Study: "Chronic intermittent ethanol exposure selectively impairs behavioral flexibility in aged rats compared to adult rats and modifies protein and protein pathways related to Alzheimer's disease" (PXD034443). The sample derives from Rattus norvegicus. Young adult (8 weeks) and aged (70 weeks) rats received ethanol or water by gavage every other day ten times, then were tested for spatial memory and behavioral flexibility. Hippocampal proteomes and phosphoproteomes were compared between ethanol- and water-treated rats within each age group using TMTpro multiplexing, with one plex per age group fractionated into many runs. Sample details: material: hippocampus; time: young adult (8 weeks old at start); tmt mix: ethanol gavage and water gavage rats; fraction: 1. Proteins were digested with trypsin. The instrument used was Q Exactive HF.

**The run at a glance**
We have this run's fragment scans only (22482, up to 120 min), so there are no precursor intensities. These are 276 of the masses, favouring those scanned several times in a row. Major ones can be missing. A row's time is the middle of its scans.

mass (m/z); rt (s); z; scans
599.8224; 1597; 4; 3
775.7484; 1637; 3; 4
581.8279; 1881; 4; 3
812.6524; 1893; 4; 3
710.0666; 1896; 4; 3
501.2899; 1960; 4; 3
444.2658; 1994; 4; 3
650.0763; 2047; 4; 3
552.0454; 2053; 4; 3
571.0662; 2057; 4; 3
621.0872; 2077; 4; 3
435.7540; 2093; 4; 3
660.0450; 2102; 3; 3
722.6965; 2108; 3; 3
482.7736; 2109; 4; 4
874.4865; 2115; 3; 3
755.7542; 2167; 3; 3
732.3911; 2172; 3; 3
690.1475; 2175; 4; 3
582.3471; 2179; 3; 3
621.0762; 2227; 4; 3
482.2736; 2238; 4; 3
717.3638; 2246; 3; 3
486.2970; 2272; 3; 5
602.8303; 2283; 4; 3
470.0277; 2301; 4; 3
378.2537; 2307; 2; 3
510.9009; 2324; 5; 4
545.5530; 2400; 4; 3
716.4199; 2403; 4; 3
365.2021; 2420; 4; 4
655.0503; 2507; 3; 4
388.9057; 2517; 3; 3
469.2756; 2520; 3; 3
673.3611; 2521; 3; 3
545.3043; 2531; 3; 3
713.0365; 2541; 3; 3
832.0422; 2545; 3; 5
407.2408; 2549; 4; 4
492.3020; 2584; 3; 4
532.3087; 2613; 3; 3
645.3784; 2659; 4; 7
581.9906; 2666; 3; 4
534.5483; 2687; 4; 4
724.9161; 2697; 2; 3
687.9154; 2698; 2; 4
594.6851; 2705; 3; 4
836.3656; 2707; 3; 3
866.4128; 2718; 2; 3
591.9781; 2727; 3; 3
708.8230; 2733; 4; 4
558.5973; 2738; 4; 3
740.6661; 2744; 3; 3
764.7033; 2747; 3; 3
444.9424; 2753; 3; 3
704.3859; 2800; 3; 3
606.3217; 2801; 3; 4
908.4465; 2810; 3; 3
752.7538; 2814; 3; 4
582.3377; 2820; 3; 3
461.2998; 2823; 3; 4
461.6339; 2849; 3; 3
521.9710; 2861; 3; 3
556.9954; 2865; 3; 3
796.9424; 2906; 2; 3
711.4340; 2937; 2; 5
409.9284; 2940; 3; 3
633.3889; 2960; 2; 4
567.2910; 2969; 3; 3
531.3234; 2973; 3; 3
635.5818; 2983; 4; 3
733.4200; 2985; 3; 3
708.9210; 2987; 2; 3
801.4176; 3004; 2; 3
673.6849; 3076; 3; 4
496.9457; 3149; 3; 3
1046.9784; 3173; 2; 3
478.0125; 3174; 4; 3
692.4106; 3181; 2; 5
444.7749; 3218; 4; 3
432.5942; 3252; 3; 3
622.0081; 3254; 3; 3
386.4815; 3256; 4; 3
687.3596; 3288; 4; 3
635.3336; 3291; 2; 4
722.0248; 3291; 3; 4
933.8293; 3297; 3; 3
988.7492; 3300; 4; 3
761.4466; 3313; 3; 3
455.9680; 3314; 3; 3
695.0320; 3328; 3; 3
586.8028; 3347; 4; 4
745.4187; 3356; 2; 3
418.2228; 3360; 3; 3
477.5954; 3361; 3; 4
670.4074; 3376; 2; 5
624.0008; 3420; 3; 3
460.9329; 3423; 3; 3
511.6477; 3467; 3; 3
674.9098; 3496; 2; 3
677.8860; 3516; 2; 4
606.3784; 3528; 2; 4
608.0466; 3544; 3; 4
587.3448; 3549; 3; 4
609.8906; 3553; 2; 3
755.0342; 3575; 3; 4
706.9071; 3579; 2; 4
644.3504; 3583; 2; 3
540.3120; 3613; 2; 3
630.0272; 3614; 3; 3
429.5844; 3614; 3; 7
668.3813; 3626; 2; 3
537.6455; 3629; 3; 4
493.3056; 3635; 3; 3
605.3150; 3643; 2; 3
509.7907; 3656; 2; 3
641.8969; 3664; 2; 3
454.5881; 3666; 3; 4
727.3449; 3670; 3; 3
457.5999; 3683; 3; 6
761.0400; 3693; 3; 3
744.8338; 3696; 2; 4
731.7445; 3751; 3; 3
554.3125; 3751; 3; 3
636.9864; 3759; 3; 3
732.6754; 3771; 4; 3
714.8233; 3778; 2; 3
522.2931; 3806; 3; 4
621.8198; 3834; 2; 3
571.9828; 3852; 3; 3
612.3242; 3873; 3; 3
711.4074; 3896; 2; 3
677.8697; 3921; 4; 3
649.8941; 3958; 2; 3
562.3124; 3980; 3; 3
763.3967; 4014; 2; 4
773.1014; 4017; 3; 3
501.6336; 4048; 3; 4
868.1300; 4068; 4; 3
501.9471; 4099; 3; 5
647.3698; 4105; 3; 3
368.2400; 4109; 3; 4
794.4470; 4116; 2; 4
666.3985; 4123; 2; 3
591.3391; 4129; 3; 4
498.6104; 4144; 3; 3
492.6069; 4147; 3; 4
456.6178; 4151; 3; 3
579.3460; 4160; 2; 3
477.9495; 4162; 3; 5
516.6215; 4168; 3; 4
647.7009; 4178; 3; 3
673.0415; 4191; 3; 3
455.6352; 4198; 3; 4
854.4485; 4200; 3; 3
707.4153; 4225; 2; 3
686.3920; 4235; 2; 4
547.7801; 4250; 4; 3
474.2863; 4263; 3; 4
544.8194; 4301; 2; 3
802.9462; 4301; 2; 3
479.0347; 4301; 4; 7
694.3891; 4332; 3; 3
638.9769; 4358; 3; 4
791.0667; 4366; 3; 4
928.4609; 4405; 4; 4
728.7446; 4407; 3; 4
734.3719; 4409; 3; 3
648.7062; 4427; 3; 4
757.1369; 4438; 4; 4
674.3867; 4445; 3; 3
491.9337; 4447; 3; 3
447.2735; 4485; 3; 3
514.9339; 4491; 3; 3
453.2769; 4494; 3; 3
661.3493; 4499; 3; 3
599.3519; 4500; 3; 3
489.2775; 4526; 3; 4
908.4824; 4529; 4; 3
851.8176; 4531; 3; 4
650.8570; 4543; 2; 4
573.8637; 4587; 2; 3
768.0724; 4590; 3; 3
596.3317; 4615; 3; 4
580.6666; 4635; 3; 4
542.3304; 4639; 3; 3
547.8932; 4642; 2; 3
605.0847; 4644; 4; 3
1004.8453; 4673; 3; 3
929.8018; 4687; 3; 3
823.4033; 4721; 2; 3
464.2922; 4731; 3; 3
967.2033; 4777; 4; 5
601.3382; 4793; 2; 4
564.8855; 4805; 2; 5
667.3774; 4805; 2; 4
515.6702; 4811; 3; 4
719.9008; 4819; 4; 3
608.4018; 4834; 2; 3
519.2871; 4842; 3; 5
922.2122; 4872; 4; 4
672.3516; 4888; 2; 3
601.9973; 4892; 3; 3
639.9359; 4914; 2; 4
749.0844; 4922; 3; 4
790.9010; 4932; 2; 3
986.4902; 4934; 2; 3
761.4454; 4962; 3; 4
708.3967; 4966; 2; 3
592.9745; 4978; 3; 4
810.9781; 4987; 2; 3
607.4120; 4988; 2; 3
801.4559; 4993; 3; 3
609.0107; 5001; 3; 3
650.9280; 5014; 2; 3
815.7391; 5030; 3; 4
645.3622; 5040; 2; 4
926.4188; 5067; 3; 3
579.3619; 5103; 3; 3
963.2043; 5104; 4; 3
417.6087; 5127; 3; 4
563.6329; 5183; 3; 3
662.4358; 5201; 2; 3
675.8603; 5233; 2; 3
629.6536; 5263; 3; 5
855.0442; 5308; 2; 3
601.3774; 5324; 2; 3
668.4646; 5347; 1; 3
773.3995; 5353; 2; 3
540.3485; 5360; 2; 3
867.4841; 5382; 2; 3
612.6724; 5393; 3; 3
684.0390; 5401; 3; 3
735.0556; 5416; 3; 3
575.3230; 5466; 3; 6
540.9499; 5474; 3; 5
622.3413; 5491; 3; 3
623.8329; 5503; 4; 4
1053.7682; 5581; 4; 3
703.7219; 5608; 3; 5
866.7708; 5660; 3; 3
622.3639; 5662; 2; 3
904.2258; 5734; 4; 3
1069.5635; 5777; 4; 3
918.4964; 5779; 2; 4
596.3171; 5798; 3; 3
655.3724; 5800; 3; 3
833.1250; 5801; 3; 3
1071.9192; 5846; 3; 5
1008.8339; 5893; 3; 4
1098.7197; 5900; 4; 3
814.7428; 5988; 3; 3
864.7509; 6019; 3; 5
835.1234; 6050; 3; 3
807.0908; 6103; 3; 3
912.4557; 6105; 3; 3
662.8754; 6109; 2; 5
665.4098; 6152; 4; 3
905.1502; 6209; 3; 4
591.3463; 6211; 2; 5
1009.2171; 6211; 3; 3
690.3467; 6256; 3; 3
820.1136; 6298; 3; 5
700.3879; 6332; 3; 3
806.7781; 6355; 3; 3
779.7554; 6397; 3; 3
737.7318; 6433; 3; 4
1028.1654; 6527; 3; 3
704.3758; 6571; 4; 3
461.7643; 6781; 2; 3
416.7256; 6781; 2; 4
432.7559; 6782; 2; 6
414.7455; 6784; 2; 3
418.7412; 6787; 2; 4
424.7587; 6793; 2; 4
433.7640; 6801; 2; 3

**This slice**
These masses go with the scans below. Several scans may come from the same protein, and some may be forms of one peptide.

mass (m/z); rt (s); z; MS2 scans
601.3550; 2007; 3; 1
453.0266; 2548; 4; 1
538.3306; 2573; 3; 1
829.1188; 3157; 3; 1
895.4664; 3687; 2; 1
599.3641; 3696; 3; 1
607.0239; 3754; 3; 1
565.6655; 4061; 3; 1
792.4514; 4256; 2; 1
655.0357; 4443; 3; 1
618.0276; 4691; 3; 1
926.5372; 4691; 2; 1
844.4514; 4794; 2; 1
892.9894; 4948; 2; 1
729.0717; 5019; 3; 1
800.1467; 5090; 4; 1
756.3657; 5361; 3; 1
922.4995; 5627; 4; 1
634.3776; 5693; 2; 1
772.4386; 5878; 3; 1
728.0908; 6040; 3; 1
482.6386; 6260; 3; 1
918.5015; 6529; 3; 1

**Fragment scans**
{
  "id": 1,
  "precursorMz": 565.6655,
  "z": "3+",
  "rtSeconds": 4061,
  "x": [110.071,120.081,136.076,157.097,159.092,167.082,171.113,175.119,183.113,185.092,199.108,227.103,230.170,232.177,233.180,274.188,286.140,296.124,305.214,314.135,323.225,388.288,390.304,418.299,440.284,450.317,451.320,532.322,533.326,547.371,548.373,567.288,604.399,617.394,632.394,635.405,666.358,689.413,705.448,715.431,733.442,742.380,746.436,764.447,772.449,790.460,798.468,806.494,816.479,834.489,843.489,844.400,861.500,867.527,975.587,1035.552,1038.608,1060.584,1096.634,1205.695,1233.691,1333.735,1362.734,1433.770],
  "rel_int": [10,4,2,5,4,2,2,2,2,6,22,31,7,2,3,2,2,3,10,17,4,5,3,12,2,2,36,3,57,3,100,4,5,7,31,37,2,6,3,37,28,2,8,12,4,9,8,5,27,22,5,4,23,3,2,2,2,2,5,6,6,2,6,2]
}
Candidate: (+304.21)-LDVTTPESPK(+304.21), 99%
Explained peaks:
internal SP-CO: 157.10
internal SP-H2O: 167.08
internal TP-CO: 171.11
internal SP: 185.09
internal TP: 199.11
internal PE: 227.10
internal PES-H2O: 296.12
intact tag: 305.21
internal PES: 314.14
a1: 390.30
b1: 418.30
y1: 451.32
b2: 533.33
y2: 548.37
a3: 604.40
y3-H2O: 617.39
b3: 632.39
y3: 635.41
a4: 705.45
b4-H2O: 715.43
b4: 733.44
y4-H2O: 746.44
y4: 764.45
a5: 806.49
b5-H2O: 816.48
b5: 834.49
y5-H2O: 843.49
y5: 861.50
b7: 1060.58

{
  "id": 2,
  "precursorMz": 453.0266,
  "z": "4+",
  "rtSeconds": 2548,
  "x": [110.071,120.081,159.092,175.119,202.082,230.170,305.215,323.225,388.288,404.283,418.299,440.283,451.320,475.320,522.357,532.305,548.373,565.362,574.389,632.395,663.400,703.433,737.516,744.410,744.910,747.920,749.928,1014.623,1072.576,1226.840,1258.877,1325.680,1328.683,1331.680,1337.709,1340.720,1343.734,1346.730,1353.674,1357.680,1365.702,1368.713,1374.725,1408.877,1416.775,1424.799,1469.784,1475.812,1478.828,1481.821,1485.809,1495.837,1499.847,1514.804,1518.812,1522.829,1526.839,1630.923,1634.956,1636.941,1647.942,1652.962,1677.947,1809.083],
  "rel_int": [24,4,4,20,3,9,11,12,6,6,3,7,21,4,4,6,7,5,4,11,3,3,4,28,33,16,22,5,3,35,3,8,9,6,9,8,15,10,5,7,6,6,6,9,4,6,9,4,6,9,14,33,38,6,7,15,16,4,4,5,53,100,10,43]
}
Candidate: (+304.21)-K(+304.21)YNWSAK(+304.21), 90%
Explained peaks:
imm W: 159.09
intact tag: 305.22
y1: 451.32
y2: 522.36
b1: 737.52
b3: 1014.62
y6: 1072.58
parent: 1809.08

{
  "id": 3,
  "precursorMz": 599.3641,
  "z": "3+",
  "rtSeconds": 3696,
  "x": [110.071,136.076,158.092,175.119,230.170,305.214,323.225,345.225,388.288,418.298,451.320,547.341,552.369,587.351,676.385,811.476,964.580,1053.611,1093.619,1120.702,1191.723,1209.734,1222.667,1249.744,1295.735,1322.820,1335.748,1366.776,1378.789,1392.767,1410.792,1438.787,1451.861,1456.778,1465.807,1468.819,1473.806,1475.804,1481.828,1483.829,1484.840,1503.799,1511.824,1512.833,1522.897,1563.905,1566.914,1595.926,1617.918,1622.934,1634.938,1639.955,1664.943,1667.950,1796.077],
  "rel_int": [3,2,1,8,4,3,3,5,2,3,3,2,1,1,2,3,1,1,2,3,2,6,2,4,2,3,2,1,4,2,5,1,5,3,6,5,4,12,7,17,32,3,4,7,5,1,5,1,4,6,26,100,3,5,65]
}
Candidate: (+304.21)-LEETK(+304.21)LEAVR, 90%
Explained peaks:
y1-NH3: 158.09
y1: 175.12
intact tag: 305.21
y3: 345.23
b1: 418.30
b2: 547.34
y5: 587.35
b3: 676.39
y7: 1120.70
b5-H2O: 1191.72
b5: 1209.73
y8: 1249.74
b6: 1322.82
y9: 1378.79
b7: 1451.86
b8: 1522.90
parent: 1796.08

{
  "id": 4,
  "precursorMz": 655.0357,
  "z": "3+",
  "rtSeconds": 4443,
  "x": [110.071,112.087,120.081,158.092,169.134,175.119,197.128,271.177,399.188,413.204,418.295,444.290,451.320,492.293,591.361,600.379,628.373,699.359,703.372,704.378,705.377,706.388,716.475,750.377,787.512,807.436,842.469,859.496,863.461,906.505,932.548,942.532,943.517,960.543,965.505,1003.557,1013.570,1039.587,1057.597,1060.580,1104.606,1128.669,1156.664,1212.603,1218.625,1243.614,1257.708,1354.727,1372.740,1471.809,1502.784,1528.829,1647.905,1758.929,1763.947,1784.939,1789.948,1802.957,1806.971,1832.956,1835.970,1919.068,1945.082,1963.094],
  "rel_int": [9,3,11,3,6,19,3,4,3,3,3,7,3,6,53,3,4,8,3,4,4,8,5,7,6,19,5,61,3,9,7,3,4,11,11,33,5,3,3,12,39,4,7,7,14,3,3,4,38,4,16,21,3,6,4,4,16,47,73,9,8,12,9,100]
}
Candidate: (+304.21)-RPSVDTPVTDVGFLR, 99%
Explained peaks:
imm R-NH3: 112.09
imm F: 120.08
y1-NH3: 158.09
internal PV-CO: 169.13
y1: 175.12
internal PV: 197.13
y2-NH3: 271.18
internal PSVD: 399.19
internal VDTP: 413.20
y4: 492.29
y5: 591.36
b3-NH3: 628.37
y13++: 703.37
y6: 706.39
y7: 807.44
b5-NH3: 842.47
b5: 859.50
y8: 906.51
a6: 932.55
b6-H2O: 942.53
b6-NH3: 943.52
b6: 960.54
y9: 1003.56
b7-H2O: 1039.59
b7: 1057.60
y10: 1104.61
a8: 1128.67
b8: 1156.66
b9: 1257.71
b10-H2O: 1354.73
b10: 1372.74
b11: 1471.81
y14: 1502.78
b12: 1528.83
parent: 1963.09

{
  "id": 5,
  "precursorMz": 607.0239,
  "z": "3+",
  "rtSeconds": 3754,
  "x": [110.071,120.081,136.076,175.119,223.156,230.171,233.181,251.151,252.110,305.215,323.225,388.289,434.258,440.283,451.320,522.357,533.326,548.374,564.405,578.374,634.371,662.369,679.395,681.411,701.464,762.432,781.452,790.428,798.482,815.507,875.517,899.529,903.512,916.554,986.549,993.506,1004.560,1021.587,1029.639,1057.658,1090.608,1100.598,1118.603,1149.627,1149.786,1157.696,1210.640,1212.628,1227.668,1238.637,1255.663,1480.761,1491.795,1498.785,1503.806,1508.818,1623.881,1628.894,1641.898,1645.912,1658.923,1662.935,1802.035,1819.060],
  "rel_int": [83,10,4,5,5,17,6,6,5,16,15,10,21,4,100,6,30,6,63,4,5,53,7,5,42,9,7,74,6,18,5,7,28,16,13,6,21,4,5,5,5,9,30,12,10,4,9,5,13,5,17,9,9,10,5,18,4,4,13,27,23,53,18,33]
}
Candidate: (+304.21)-EVEQLTNHLK(+304.21), 99%
Explained peaks:
imm H: 110.07
internal HL-CO: 223.16
internal HL: 251.15
internal NH: 252.11
intact tag: 305.22
b1: 434.26
y1: 451.32
b2: 533.33
y2: 564.41
a3: 634.37
b3: 662.37
y3: 701.46
a4: 762.43
b4: 790.43
y4-NH3: 798.48
y4: 815.51
a5: 875.52
y5-NH3: 899.53
b5: 903.51
y5: 916.55
b6-H2O: 986.55
b6: 1004.56
y6: 1029.64
a7: 1090.61
b7-H2O: 1100.60
b7: 1118.60
y7: 1157.70
a8: 1227.67
b8-NH3: 1238.64
b8: 1255.66
parent: 1819.06

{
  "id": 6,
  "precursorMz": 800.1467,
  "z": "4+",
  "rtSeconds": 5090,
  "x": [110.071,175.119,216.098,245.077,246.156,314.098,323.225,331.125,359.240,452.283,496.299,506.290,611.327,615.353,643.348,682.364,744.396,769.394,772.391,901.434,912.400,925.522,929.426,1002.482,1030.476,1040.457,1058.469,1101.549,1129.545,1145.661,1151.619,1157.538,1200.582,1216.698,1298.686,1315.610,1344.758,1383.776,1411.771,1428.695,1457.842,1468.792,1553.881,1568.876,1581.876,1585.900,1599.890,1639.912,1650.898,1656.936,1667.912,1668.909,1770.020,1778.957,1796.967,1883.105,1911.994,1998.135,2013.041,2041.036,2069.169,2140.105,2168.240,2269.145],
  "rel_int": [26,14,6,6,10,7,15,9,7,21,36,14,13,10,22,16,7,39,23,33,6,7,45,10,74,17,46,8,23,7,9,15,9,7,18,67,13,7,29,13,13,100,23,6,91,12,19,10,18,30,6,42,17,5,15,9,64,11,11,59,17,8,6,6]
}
Candidate: (+304.21)-FPYGRPEFLGLSQDEVEC(+57.02)SADHIAR, 99%
Explained peaks:
imm H: 110.07
y1: 175.12
internal SQ: 216.10
internal DE: 245.08
y2: 246.16
internal SQD: 331.13
y3: 359.24
b1: 452.28
y4: 496.30
y5: 611.33
y6: 682.36
y7: 769.39
y8-NH3: 912.40
b5: 925.52
y8: 929.43
y9-H2O: 1040.46
y9: 1058.47
b7: 1151.62
y10: 1157.54
b8: 1298.69
a9: 1383.78
b9: 1411.77
b10: 1468.79
a11: 1553.88
b11: 1581.88
b12-H2O: 1650.90
b12: 1668.91
b13-H2O: 1778.96
b13: 1796.97
b14: 1911.99
a15: 2013.04
b15: 2041.04
b16: 2140.11
b17: 2269.15

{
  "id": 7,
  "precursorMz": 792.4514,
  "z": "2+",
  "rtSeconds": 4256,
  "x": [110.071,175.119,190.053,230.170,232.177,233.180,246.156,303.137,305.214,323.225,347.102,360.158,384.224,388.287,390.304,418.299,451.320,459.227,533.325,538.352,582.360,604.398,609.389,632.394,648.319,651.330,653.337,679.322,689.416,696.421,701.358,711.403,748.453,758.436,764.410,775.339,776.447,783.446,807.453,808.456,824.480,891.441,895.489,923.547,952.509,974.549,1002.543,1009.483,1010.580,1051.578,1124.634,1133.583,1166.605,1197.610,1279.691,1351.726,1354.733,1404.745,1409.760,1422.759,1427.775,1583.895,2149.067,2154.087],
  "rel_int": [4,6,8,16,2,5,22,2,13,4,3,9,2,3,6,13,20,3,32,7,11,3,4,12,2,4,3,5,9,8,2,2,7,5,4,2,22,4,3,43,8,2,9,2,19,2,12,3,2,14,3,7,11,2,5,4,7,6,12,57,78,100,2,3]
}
Candidate: (+304.21)-LDVGSPEMK(+304.21), 99%
Explained peaks:
intact tag: 305.21
a1: 390.30
b1: 418.30
y1: 451.32
b2: 533.33
y2: 582.36
a3: 604.40
b3: 632.39
b4: 689.42
y3: 711.40
a5: 748.45
b5-H2O: 758.44
b5: 776.45
parent-H2O++: 783.45
y4: 808.46
y5: 895.49
y6: 952.51
a7: 974.55
b7: 1002.54
y7: 1051.58
b8: 1133.58
y8: 1166.61
parent: 1583.90

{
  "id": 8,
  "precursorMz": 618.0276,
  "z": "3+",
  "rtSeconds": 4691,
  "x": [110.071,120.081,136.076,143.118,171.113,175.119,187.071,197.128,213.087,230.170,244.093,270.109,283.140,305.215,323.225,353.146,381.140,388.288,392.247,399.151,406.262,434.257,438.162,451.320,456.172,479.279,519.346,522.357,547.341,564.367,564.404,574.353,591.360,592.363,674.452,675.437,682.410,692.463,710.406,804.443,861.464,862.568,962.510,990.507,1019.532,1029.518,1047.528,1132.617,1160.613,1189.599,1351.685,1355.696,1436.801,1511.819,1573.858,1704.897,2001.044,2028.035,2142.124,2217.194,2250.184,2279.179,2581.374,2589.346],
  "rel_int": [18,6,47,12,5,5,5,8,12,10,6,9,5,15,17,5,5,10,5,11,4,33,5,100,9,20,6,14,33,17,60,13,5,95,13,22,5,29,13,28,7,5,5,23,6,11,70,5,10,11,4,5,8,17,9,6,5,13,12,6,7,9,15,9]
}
Candidate: (+304.21)-SSLPN(+0.98)GEGLQLK(+304.21), 98%
Explained peaks:
internal GL-CO: 143.12
internal GL: 171.11
internal GE: 187.07
internal PN(+0.98): 213.09
internal GEG: 244.09
internal PN(+0.98)G: 270.11
intact tag: 305.22
b1: 392.25
internal PN(+0.98)GE: 399.15
y1: 451.32
internal PN(+0.98)GEG: 456.17
b2: 479.28
a3: 564.37
y2: 564.40
b3-H2O: 574.35
b3: 592.36
y3-H2O: 674.45
y3-NH3: 675.44
y3: 692.46
b5: 804.44
b6: 861.46
y5: 862.57
a7: 962.51
b7: 990.51
a8: 1019.53
b8-H2O: 1029.52
b8: 1047.53
a9: 1132.62
b9: 1160.61

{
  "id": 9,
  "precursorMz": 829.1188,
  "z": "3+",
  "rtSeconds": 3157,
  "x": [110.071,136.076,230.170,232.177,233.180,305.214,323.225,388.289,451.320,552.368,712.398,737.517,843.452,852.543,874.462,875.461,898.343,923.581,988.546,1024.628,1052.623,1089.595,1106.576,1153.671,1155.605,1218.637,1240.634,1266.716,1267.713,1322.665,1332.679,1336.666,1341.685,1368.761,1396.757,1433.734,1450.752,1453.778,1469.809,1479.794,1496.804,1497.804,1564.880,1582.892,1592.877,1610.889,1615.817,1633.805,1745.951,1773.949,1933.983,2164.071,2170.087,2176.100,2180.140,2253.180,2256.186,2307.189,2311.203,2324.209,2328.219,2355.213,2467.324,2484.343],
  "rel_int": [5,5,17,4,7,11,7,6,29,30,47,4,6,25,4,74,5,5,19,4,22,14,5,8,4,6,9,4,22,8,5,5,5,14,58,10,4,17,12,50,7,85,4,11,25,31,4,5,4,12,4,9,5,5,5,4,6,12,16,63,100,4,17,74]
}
Candidate: (+304.21)-K(+304.21)DAETNETIYC(+57.02)TK(+304.21), 99%
Explained peaks:
imm Y: 136.08
intact tag: 305.21
y1: 451.32
y2: 552.37
y3: 712.40
b1: 737.52
b2: 852.54
y4: 875.46
b3: 923.58
y5: 988.55
a4: 1024.63
b4: 1052.62
y6: 1089.60
b5: 1153.67
y7: 1218.64
b6: 1267.71
y8: 1332.68
a7: 1368.76
b7: 1396.76
y9: 1433.73
a8: 1469.81
b8-H2O: 1479.79
b8: 1497.80
a9: 1582.89
b9-H2O: 1592.88
b9: 1610.89
y11: 1633.81
a10: 1745.95
b10: 1773.95
b11: 1933.98

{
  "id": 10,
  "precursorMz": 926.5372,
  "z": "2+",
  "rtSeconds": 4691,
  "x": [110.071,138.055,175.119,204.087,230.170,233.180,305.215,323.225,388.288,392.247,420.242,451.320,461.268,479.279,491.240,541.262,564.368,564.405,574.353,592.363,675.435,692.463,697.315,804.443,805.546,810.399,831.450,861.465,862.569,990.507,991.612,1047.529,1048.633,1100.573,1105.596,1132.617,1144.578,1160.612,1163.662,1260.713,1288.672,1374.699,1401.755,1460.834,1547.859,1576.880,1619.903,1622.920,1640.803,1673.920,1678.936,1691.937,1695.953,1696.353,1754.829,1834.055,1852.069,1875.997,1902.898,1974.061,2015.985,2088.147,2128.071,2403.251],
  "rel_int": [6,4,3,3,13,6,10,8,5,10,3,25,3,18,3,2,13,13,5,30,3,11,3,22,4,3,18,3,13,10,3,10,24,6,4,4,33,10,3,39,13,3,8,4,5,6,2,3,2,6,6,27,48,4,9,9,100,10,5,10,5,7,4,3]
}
The same neutral mass as scan 8, at another charge and at about the same time. The peaks in common include that scan's b6, b7, b8, b9, y1, y2, y3 and y5.
Candidate: (+304.21)-SSLPN(+0.98)GEGLQLK(+304.21), 99%
Explained peaks:
intact tag: 305.22
b1: 392.25
y1: 451.32
b2-H2O: 461.27
b2: 479.28
a3: 564.37
y2: 564.41
b3-H2O: 574.35
b3: 592.36
y3-NH3: 675.44
y3: 692.46
b5: 804.44
y4: 805.55
b6: 861.47
y5: 862.57
b7: 990.51
y6: 991.61
b8: 1047.53
y7: 1048.63
a9: 1132.62
b9: 1160.61
y8: 1163.66
y9: 1260.71
b10: 1288.67
b11: 1401.76
y11: 1460.83
parent: 1852.07

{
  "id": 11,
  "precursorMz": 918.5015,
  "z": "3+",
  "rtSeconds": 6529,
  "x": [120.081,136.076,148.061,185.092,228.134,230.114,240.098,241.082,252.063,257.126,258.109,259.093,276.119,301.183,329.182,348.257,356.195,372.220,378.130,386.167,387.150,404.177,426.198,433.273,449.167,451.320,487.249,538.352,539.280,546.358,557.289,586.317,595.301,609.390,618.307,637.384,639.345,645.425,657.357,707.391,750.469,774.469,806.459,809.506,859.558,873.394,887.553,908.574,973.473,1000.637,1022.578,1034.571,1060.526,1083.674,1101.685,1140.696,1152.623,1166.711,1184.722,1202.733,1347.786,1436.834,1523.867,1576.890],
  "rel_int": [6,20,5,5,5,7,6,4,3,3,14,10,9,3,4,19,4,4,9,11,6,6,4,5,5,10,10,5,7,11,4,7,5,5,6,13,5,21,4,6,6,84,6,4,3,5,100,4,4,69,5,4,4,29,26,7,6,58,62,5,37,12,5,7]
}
Candidate: (+304.21)-QIVEILTTYASAVGIGTTQVQQE, 99%
Explained peaks:
imm Y: 136.08
y1: 148.06
internal QV: 228.13
internal TQ: 230.11
internal QQ: 257.13
y2-H2O: 258.11
y2-NH3: 259.09
y2: 276.12
internal TQV: 329.18
internal QVQ: 356.20
y3-H2O: 386.17
y3-NH3: 387.15
y3: 404.18
b1: 433.27
b2: 546.36
b3: 645.43
b4: 774.47
a5: 859.56
y8-NH3: 873.39
b5: 887.55
b6: 1000.64
y10: 1060.53
b7-H2O: 1083.67
b7: 1101.69
b8-H2O: 1184.72
b8: 1202.73
b9-H2O: 1347.79
b10: 1436.83
b11: 1523.87
b12-H2O: 1576.89

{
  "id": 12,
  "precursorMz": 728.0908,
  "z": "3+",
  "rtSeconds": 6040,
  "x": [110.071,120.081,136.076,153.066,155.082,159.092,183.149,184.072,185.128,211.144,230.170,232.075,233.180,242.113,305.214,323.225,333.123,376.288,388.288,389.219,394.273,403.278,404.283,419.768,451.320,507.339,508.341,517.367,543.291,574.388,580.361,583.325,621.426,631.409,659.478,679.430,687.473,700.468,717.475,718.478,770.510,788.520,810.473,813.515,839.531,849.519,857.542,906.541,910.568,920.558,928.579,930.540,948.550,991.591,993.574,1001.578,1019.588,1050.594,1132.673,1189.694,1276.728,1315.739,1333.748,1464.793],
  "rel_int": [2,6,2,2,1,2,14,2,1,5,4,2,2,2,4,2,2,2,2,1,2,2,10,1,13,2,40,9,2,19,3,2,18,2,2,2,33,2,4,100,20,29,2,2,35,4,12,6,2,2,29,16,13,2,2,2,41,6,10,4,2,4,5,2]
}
Candidate: (+304.21)-VIGLTC(+57.02)ALGSGMPLGK(+304.21), 99%
Explained peaks:
internal PL-CO: 183.15
internal AL: 185.13
internal PL: 211.14
internal C(+57.02)A: 232.08
intact tag: 305.21
internal TC(+57.02)A: 333.12
a1: 376.29
b1: 404.28
y1: 451.32
y2: 508.34
b2: 517.37
b3: 574.39
y3: 621.43
a4: 659.48
b4: 687.47
y4-H2O: 700.47
y4: 718.48
b5-H2O: 770.51
b5: 788.52
y5: 849.52
y6: 906.54
a6: 920.56
b6-H2O: 930.54
b6: 948.55
a7: 991.59
y7: 993.57
b7-H2O: 1001.58
b7: 1019.59
y8: 1050.59
b8: 1132.67
b9: 1189.69
b10: 1276.73
b11-H2O: 1315.74
b11: 1333.75
b12: 1464.79

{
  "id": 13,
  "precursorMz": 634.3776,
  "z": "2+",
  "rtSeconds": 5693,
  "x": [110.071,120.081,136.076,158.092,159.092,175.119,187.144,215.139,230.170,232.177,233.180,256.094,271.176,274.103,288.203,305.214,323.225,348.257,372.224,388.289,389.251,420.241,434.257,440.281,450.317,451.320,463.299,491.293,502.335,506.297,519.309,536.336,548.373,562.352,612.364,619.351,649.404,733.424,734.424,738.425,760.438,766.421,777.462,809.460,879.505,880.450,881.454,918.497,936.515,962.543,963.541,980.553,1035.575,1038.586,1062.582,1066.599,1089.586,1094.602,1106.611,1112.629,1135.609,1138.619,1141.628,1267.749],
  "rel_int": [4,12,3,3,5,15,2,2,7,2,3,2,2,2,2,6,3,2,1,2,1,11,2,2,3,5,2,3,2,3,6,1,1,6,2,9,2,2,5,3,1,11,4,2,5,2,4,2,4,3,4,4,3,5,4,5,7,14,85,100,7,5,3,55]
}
Candidate: (+304.21)-WQFLTLR, 99%
Explained peaks:
imm F: 120.08
y1-NH3: 158.09
imm W: 159.09
y1: 175.12
y2-NH3: 271.18
y2: 288.20
intact tag: 305.21
y3-NH3: 372.22
y3: 389.25
a1: 463.30
b1: 491.29
y4: 502.34
b2: 619.35
y5: 649.40
a3: 738.43
y6-NH3: 760.44
b3: 766.42
y6: 777.46
b4: 879.51
b5-H2O: 962.54
b5: 980.55
parent: 1267.75

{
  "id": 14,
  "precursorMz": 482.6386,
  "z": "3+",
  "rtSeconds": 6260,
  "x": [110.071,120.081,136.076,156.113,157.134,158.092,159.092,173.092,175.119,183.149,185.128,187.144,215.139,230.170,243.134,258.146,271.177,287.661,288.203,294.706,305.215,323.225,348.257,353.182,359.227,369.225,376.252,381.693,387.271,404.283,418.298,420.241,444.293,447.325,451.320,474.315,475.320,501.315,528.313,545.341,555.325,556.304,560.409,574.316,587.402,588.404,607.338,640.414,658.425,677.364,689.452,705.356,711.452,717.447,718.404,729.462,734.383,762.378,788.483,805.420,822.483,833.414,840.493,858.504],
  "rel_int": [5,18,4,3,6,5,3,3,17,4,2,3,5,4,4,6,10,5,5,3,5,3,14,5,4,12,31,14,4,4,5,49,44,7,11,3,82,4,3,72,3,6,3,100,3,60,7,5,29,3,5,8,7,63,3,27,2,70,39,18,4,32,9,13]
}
Candidate: (+304.21)-AVLEALTGVLR, 99%
Explained peaks:
internal AL-CO: 157.13
y1-NH3: 158.09
y1: 175.12
internal AL: 185.13
internal LT-CO: 187.14
internal LT: 215.14
internal LE: 243.13
internal TGV: 258.15
y2-NH3: 271.18
y2: 288.20
intact tag: 305.22
a1: 348.26
b1: 376.25
y3: 387.27
y4: 444.29
a2: 447.33
b2: 475.32
y5-NH3: 528.31
y5: 545.34
a3: 560.41
b3: 588.40
y6-H2O: 640.41
y6: 658.43
a4: 689.45
y7-H2O: 711.45
b4: 717.45
y7: 729.46
b5: 788.48
y8-H2O: 840.49
y8: 858.50

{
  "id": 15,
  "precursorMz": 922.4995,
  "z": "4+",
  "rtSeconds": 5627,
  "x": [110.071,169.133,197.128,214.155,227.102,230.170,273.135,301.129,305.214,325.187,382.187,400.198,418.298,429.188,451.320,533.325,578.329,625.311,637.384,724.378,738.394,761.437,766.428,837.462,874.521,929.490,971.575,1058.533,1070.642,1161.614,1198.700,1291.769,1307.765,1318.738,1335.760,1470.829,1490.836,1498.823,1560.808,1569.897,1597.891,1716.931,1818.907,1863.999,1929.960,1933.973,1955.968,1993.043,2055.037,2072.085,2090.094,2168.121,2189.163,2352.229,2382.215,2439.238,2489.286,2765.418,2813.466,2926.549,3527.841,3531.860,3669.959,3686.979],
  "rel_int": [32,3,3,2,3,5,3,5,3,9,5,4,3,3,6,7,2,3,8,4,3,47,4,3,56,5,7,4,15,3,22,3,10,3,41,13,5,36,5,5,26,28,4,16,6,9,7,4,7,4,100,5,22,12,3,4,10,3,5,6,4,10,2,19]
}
Candidate: (+304.21)-LDLDLPVQHYVPEFPEK(+304.21)EYEGEK(+304.21), 99%
Explained peaks:
imm H: 110.07
internal PV-CO: 169.13
internal PV: 197.13
internal PE: 227.10
internal HY-CO: 273.14
internal HY: 301.13
intact tag: 305.21
internal PVQ: 325.19
internal HYV: 400.20
b1: 418.30
internal QHY: 429.19
y1: 451.32
b2: 533.33
internal PVQHY: 625.31
y3: 637.38
internal PVQHYV: 724.38
b4: 761.44
y4: 766.43
b5: 874.52
y5: 929.49
b6: 971.58
y6: 1058.53
b7: 1070.64
b8: 1198.70
a9: 1307.77
b9-NH3: 1318.74
b9: 1335.76
a10: 1470.83
y7: 1490.84
b10: 1498.82
a11: 1569.90
b11: 1597.89
y9: 1716.93
y10: 1864.00
y11: 1993.04
y12-H2O: 2072.09
y12: 2090.09
y13: 2189.16
y14: 2352.23
y15: 2489.29
y18: 2813.47
y19: 2926.55
parent: 3686.98

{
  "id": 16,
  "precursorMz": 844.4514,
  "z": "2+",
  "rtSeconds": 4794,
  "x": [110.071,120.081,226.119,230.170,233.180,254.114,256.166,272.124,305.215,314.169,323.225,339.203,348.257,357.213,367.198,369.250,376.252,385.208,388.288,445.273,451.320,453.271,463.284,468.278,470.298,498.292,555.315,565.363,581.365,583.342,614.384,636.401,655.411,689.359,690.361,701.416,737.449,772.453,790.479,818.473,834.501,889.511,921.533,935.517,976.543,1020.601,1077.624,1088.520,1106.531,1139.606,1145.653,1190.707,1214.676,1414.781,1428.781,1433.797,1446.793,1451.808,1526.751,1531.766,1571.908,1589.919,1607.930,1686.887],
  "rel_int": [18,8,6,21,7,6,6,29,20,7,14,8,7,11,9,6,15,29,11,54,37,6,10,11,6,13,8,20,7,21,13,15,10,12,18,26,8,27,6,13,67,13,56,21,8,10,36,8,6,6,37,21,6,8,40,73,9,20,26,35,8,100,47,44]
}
Candidate: (+304.21)-AS(+79.97)PLYASYK(+304.21), 99%
Explained peaks:
intact tag: 305.22
a1: 348.26
b1: 376.25
b2-H3PO4: 445.27
y1: 451.32
y2: 614.38
b4-H3PO4: 655.41
y3: 701.42
y4: 772.45
b5-H3PO4: 818.47
b6-H3PO4: 889.51
y5: 935.52
b7-H3PO4: 976.54
b8-H3PO4: 1139.61
y7: 1145.65
y8-H3PO4: 1214.68

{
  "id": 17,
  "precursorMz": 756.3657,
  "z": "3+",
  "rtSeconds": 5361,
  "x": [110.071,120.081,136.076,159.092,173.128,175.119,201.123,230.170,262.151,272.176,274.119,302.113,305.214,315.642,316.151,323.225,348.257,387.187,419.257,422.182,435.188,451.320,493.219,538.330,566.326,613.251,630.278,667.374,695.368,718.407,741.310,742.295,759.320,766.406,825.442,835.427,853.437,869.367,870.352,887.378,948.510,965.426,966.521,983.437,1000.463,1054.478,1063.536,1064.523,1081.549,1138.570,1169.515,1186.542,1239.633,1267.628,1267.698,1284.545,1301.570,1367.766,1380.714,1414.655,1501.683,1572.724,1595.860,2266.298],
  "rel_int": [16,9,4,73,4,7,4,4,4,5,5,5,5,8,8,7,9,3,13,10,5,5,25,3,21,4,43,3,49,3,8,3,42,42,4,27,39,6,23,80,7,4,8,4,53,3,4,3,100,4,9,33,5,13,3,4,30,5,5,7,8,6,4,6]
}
Candidate: (+304.21)-NFEASLDWLQEHAC(+57.02)SR, 99%
Explained peaks:
imm H: 110.07
imm F: 120.08
imm W: 159.09
internal SL-CO: 173.13
y1: 175.12
internal SL: 201.12
y2: 262.15
internal DW-CO: 274.12
internal DW: 302.11
intact tag: 305.21
y5++: 315.64
internal SLD: 316.15
internal ASLD: 387.19
b1: 419.26
y3: 422.18
y7-H2O++: 435.19
y4: 493.22
a2: 538.33
b2: 566.33
y5-NH3: 613.25
y5: 630.28
a3: 667.37
b3: 695.37
y6-H2O: 741.31
y6-NH3: 742.30
y6: 759.32
b4: 766.41
a5: 825.44
b5-H2O: 835.43
b5: 853.44
y7-H2O: 869.37
y7-NH3: 870.35
y7: 887.38
b6-H2O: 948.51
b6: 966.52
y8-NH3: 983.44
y8: 1000.46
b7-H2O: 1063.54
b7-NH3: 1064.52
b7: 1081.55
y9-NH3: 1169.52
y9: 1186.54
a8: 1239.63
b8: 1267.63
y10-NH3: 1284.55
y10: 1301.57
b9: 1380.71
y11: 1414.66
y12: 1501.68
y13: 1572.72

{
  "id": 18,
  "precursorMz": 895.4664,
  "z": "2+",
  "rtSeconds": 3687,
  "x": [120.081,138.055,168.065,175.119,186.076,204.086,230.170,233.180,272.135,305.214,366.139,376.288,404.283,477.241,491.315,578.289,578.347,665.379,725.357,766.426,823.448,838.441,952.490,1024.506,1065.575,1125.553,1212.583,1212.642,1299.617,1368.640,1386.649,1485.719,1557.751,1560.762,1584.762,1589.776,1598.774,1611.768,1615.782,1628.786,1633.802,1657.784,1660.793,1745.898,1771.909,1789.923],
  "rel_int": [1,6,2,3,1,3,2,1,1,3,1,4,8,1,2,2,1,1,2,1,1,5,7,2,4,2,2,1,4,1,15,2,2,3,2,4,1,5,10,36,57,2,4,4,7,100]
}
Candidate: (+304.21)-VSSSTGEIFTTSNR, 99%
Explained peaks:
imm F: 120.08
y1: 175.12
y2-NH3: 272.14
intact tag: 305.21
a1: 376.29
b1: 404.28
y4: 477.24
b2: 491.32
y5: 578.29
b3: 578.35
b4: 665.38
y6: 725.36
b5: 766.43
b6: 823.45
y7: 838.44
b7: 952.49
y9: 1024.51
b8: 1065.58
y10: 1125.55
y11: 1212.58
b9: 1212.64
y12: 1299.62
y13-H2O: 1368.64
y13: 1386.65
b13-NH3: 1598.77
parent: 1789.92

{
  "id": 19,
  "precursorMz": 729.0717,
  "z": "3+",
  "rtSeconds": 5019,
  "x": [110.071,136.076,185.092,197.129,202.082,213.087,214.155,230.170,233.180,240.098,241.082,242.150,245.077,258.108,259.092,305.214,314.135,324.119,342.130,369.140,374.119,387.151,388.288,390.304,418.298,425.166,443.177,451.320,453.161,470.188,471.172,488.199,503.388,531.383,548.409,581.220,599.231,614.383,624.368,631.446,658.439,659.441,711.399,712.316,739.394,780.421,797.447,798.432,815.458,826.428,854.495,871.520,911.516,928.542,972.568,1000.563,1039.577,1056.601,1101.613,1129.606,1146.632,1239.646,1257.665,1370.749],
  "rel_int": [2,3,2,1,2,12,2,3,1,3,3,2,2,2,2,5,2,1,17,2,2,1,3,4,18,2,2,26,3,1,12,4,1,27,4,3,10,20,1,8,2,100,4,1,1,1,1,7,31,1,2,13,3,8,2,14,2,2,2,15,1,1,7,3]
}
Candidate: (+304.21)-LLQPDEEQLSNYK(+304.21), 99%
Explained peaks:
imm Y: 136.08
internal PD-CO: 185.09
internal SN: 202.08
internal PD: 213.09
internal LQ-CO: 214.16
internal EQ-H2O: 240.10
internal EE-H2O: 241.08
internal LQ: 242.15
internal DE: 245.08
internal EQ: 258.11
internal EE: 259.09
intact tag: 305.21
internal PDE-H2O: 324.12
internal PDE: 342.13
internal EEQ-H2O: 369.14
internal DEE: 374.12
internal EEQ: 387.15
a1: 390.30
b1: 418.30
y1: 451.32
internal QPDE: 470.19
internal PDEE: 471.17
a2: 503.39
b2: 531.38
internal PDEEQ: 599.23
y2: 614.38
a3: 631.45
b3: 659.44
y3-NH3: 711.40
internal PDEEQL: 712.32
y4-H2O: 797.45
y4-NH3: 798.43
y4: 815.46
b5-NH3: 854.50
b5: 871.52
y5-NH3: 911.52
y5: 928.54
a6: 972.57
b6: 1000.56
y6-NH3: 1039.58
y6: 1056.60
a7: 1101.61
b7: 1129.61
b8-H2O: 1239.65
b8: 1257.67
b9: 1370.75

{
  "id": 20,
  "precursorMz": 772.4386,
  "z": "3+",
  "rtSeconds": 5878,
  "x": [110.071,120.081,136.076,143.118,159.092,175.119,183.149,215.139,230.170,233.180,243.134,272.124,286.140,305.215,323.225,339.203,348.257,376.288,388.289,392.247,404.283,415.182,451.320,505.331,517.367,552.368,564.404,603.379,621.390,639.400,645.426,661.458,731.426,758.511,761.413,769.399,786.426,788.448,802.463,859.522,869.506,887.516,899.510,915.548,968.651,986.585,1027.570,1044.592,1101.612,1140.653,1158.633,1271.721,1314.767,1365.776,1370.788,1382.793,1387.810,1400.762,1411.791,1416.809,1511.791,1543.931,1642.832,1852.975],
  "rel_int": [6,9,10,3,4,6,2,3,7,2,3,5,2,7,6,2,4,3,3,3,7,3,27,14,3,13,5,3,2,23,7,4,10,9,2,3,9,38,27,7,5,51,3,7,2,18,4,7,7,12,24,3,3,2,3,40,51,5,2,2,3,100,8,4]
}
Candidate: (+304.21)-SLPEGVVDGIEIYSTK(+304.21), 99%
Explained peaks:
imm Y: 136.08
internal IE-CO: 215.14
internal IE: 243.13
internal VDG: 272.12
internal EGV: 286.14
intact tag: 305.22
b1: 392.25
internal DGIE: 415.18
y1: 451.32
b2: 505.33
y2: 552.37
y3-H2O: 621.39
y3: 639.40
b4: 731.43
b5: 788.45
y4: 802.46
a6: 859.52
b6-H2O: 869.51
b6: 887.52
y5: 915.55
b7: 986.59
y6-NH3: 1027.57
y6: 1044.59
b8: 1101.61
y7-NH3: 1140.65
b9: 1158.63
b10: 1271.72
b11: 1400.76

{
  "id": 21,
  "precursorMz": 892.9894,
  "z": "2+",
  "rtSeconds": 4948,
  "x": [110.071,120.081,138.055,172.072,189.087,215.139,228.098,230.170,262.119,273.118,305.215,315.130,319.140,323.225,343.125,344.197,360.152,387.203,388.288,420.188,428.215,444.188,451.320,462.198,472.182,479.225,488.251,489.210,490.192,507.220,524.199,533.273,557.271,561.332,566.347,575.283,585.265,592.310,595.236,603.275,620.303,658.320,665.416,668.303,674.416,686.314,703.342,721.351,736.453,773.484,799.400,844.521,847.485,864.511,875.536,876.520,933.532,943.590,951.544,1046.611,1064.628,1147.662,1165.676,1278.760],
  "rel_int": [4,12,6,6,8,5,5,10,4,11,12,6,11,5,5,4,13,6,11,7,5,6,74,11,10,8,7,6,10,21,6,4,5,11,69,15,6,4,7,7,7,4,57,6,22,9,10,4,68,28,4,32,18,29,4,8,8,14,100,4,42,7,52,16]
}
Candidate: STGNFLTLSQAVDK(+304.21), 99%
Explained peaks:
imm F: 120.08
internal GN: 172.07
b2: 189.09
internal LT: 215.14
b3-H2O: 228.10
internal NF: 262.12
internal TGN: 273.12
intact tag: 305.22
internal GNF: 319.14
b4-NH3: 343.13
b4: 360.15
internal TGNF: 420.19
y1: 451.32
a5: 479.23
b5-H2O: 489.21
b5-NH3: 490.19
b5: 507.22
y2: 566.35
a6: 592.31
b6-NH3: 603.28
b6: 620.30
y3: 665.42
b7-H2O: 703.34
b7: 721.35
y4: 736.45
y5-NH3: 847.49
y5: 864.51
y6-H2O: 933.53
y6: 951.54
y7-H2O: 1046.61
y7: 1064.63
y8-H2O: 1147.66
y8: 1165.68
y9: 1278.76

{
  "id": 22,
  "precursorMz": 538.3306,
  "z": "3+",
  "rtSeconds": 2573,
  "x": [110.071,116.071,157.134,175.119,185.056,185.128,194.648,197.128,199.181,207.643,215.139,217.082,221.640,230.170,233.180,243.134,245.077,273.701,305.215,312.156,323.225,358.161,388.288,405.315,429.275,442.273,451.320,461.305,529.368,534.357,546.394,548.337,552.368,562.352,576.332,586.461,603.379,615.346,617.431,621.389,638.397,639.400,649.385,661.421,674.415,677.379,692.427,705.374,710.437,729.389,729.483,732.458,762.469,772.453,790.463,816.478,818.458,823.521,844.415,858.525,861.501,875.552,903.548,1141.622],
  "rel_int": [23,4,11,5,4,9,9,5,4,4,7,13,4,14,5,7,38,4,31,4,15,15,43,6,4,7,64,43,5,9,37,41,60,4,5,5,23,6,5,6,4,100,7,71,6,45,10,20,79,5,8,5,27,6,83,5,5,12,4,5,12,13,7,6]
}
Candidate: LK(+304.21)DELASTK(+304.21), 99%
Explained peaks:
internal LA-CO: 157.13
internal LA: 185.13
internal EL-CO: 215.14
internal DE-CO: 217.08
internal EL: 243.13
internal DE: 245.08
b2++: 273.70
intact tag: 305.22
internal DEL: 358.16
y1: 451.32
b2-NH3: 529.37
y2-H2O: 534.36
b2: 546.39
internal K(+304.21)D: 548.34
y2: 552.37
y3-H2O: 621.39
y3: 639.40
b3: 661.42
internal K(+304.21)DE: 677.38
y4-H2O: 692.43
y4: 710.44
a4: 762.47
b4-H2O: 772.45
b4: 790.46
y5: 823.52
a5: 875.55
b5: 903.55

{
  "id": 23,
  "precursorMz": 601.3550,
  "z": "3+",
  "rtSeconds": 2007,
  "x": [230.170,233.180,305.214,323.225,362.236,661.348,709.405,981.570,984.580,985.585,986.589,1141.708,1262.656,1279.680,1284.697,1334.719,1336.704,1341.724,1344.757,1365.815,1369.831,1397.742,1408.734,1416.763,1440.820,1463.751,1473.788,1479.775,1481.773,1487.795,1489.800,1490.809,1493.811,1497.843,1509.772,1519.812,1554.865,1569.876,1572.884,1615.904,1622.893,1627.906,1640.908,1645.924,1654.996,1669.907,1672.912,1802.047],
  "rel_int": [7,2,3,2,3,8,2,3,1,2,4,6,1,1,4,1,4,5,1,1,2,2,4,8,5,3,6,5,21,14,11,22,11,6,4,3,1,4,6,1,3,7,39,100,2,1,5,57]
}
Candidate: (+304.21)-GPSDK(+304.21)K(+304.21)EE, 90%
Explained peaks:
intact tag: 305.21
b1: 362.24
b4: 661.35
y3: 709.41
y4: 1141.71
y7: 1440.82
b7: 1655.00
parent: 1802.05

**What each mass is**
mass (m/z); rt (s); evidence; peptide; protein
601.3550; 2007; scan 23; (+304.21)-GPSDK(+304.21)K(+304.21)EE; Bcap31
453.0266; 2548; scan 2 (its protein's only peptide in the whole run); (+304.21)-K(+304.21)YNWSAK(+304.21); Rpl37 (rests on one peptide)
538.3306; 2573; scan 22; LK(+304.21)DELASTK(+304.21); Bcap31
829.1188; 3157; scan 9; (+304.21)-K(+304.21)DAETNETIYC(+57.02)TK(+304.21); Ralgapa1
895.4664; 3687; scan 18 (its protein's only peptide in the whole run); (+304.21)-VSSSTGEIFTTSNR; Pcdh9 (rests on one peptide)
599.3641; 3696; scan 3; (+304.21)-LEETK(+304.21)LEAVR; Mpp2
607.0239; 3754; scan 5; (+304.21)-EVEQLTNHLK(+304.21); Akap9
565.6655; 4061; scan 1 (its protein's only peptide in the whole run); (+304.21)-LDVTTPESPK(+304.21); Spire1 (rests on one peptide)
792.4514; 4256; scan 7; (+304.21)-LDVGSPEMK(+304.21); Bcap31
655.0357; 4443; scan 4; (+304.21)-RPSVDTPVTDVGFLR; Begain
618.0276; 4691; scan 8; (+304.21)-SSLPN(+0.98)GEGLQLK(+304.21); Ppm1h
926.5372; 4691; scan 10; (+304.21)-SSLPN(+0.98)GEGLQLK(+304.21); Ppm1h
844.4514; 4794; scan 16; (+304.21)-AS(+79.97)PLYASYK(+304.21); Begain
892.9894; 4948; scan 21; STGNFLTLSQAVDK(+304.21); Lars1
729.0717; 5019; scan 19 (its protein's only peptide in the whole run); (+304.21)-LLQPDEEQLSNYK(+304.21); Jph3 (rests on one peptide)
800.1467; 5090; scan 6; (+304.21)-FPYGRPEFLGLSQDEVEC(+57.02)SADHIAR; Ppm1h
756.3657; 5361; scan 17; (+304.21)-NFEASLDWLQEHAC(+57.02)SR; Lars1
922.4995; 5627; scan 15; (+304.21)-LDLDLPVQHYVPEFPEK(+304.21)EYEGEK(+304.21); Lactb
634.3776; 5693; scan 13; (+304.21)-WQFLTLR; Lars1
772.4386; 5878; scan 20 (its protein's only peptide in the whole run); (+304.21)-SLPEGVVDGIEIYSTK(+304.21); Itih3 (rests on one peptide)
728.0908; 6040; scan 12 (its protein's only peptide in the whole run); (+304.21)-VIGLTC(+57.02)ALGSGMPLGK(+304.21); Clcn2 (rests on one peptide)
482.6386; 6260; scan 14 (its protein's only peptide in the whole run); (+304.21)-AVLEALTGVLR; Ipo4 (rests on one peptide)
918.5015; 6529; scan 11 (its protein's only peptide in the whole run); (+304.21)-QIVEILTTYASAVGIGTTQVQQE; Immt (rests on one peptide)

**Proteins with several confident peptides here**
- Scans 4 and 16: 2 peptides of Brain-enriched guanylate kinase-associated protein (Begain, O88881). These scans cover residues 263-277 and 483-491 of its 611 residues.
- Scans 6, 8 and 10: 2 peptides of Protein phosphatase 1H (Ppm1h, Q5M821). These scans cover residues 39-63 and 122-133 of its 513 residues.
- Scans 7, 22 and 23: 3 peptides of B-cell receptor-associated protein (Bcap31, A0A0G2JXK2). These scans cover residues 202-210, 224-232 and 272-279 of its 279 residues.
- Scans 13, 17 and 21: 3 peptides of Leucine--tRNA ligase, cytoplasmic (Lars1, Q5PPJ6). These scans cover residues 222-228, 562-577 and 722-735 of its 1178 residues.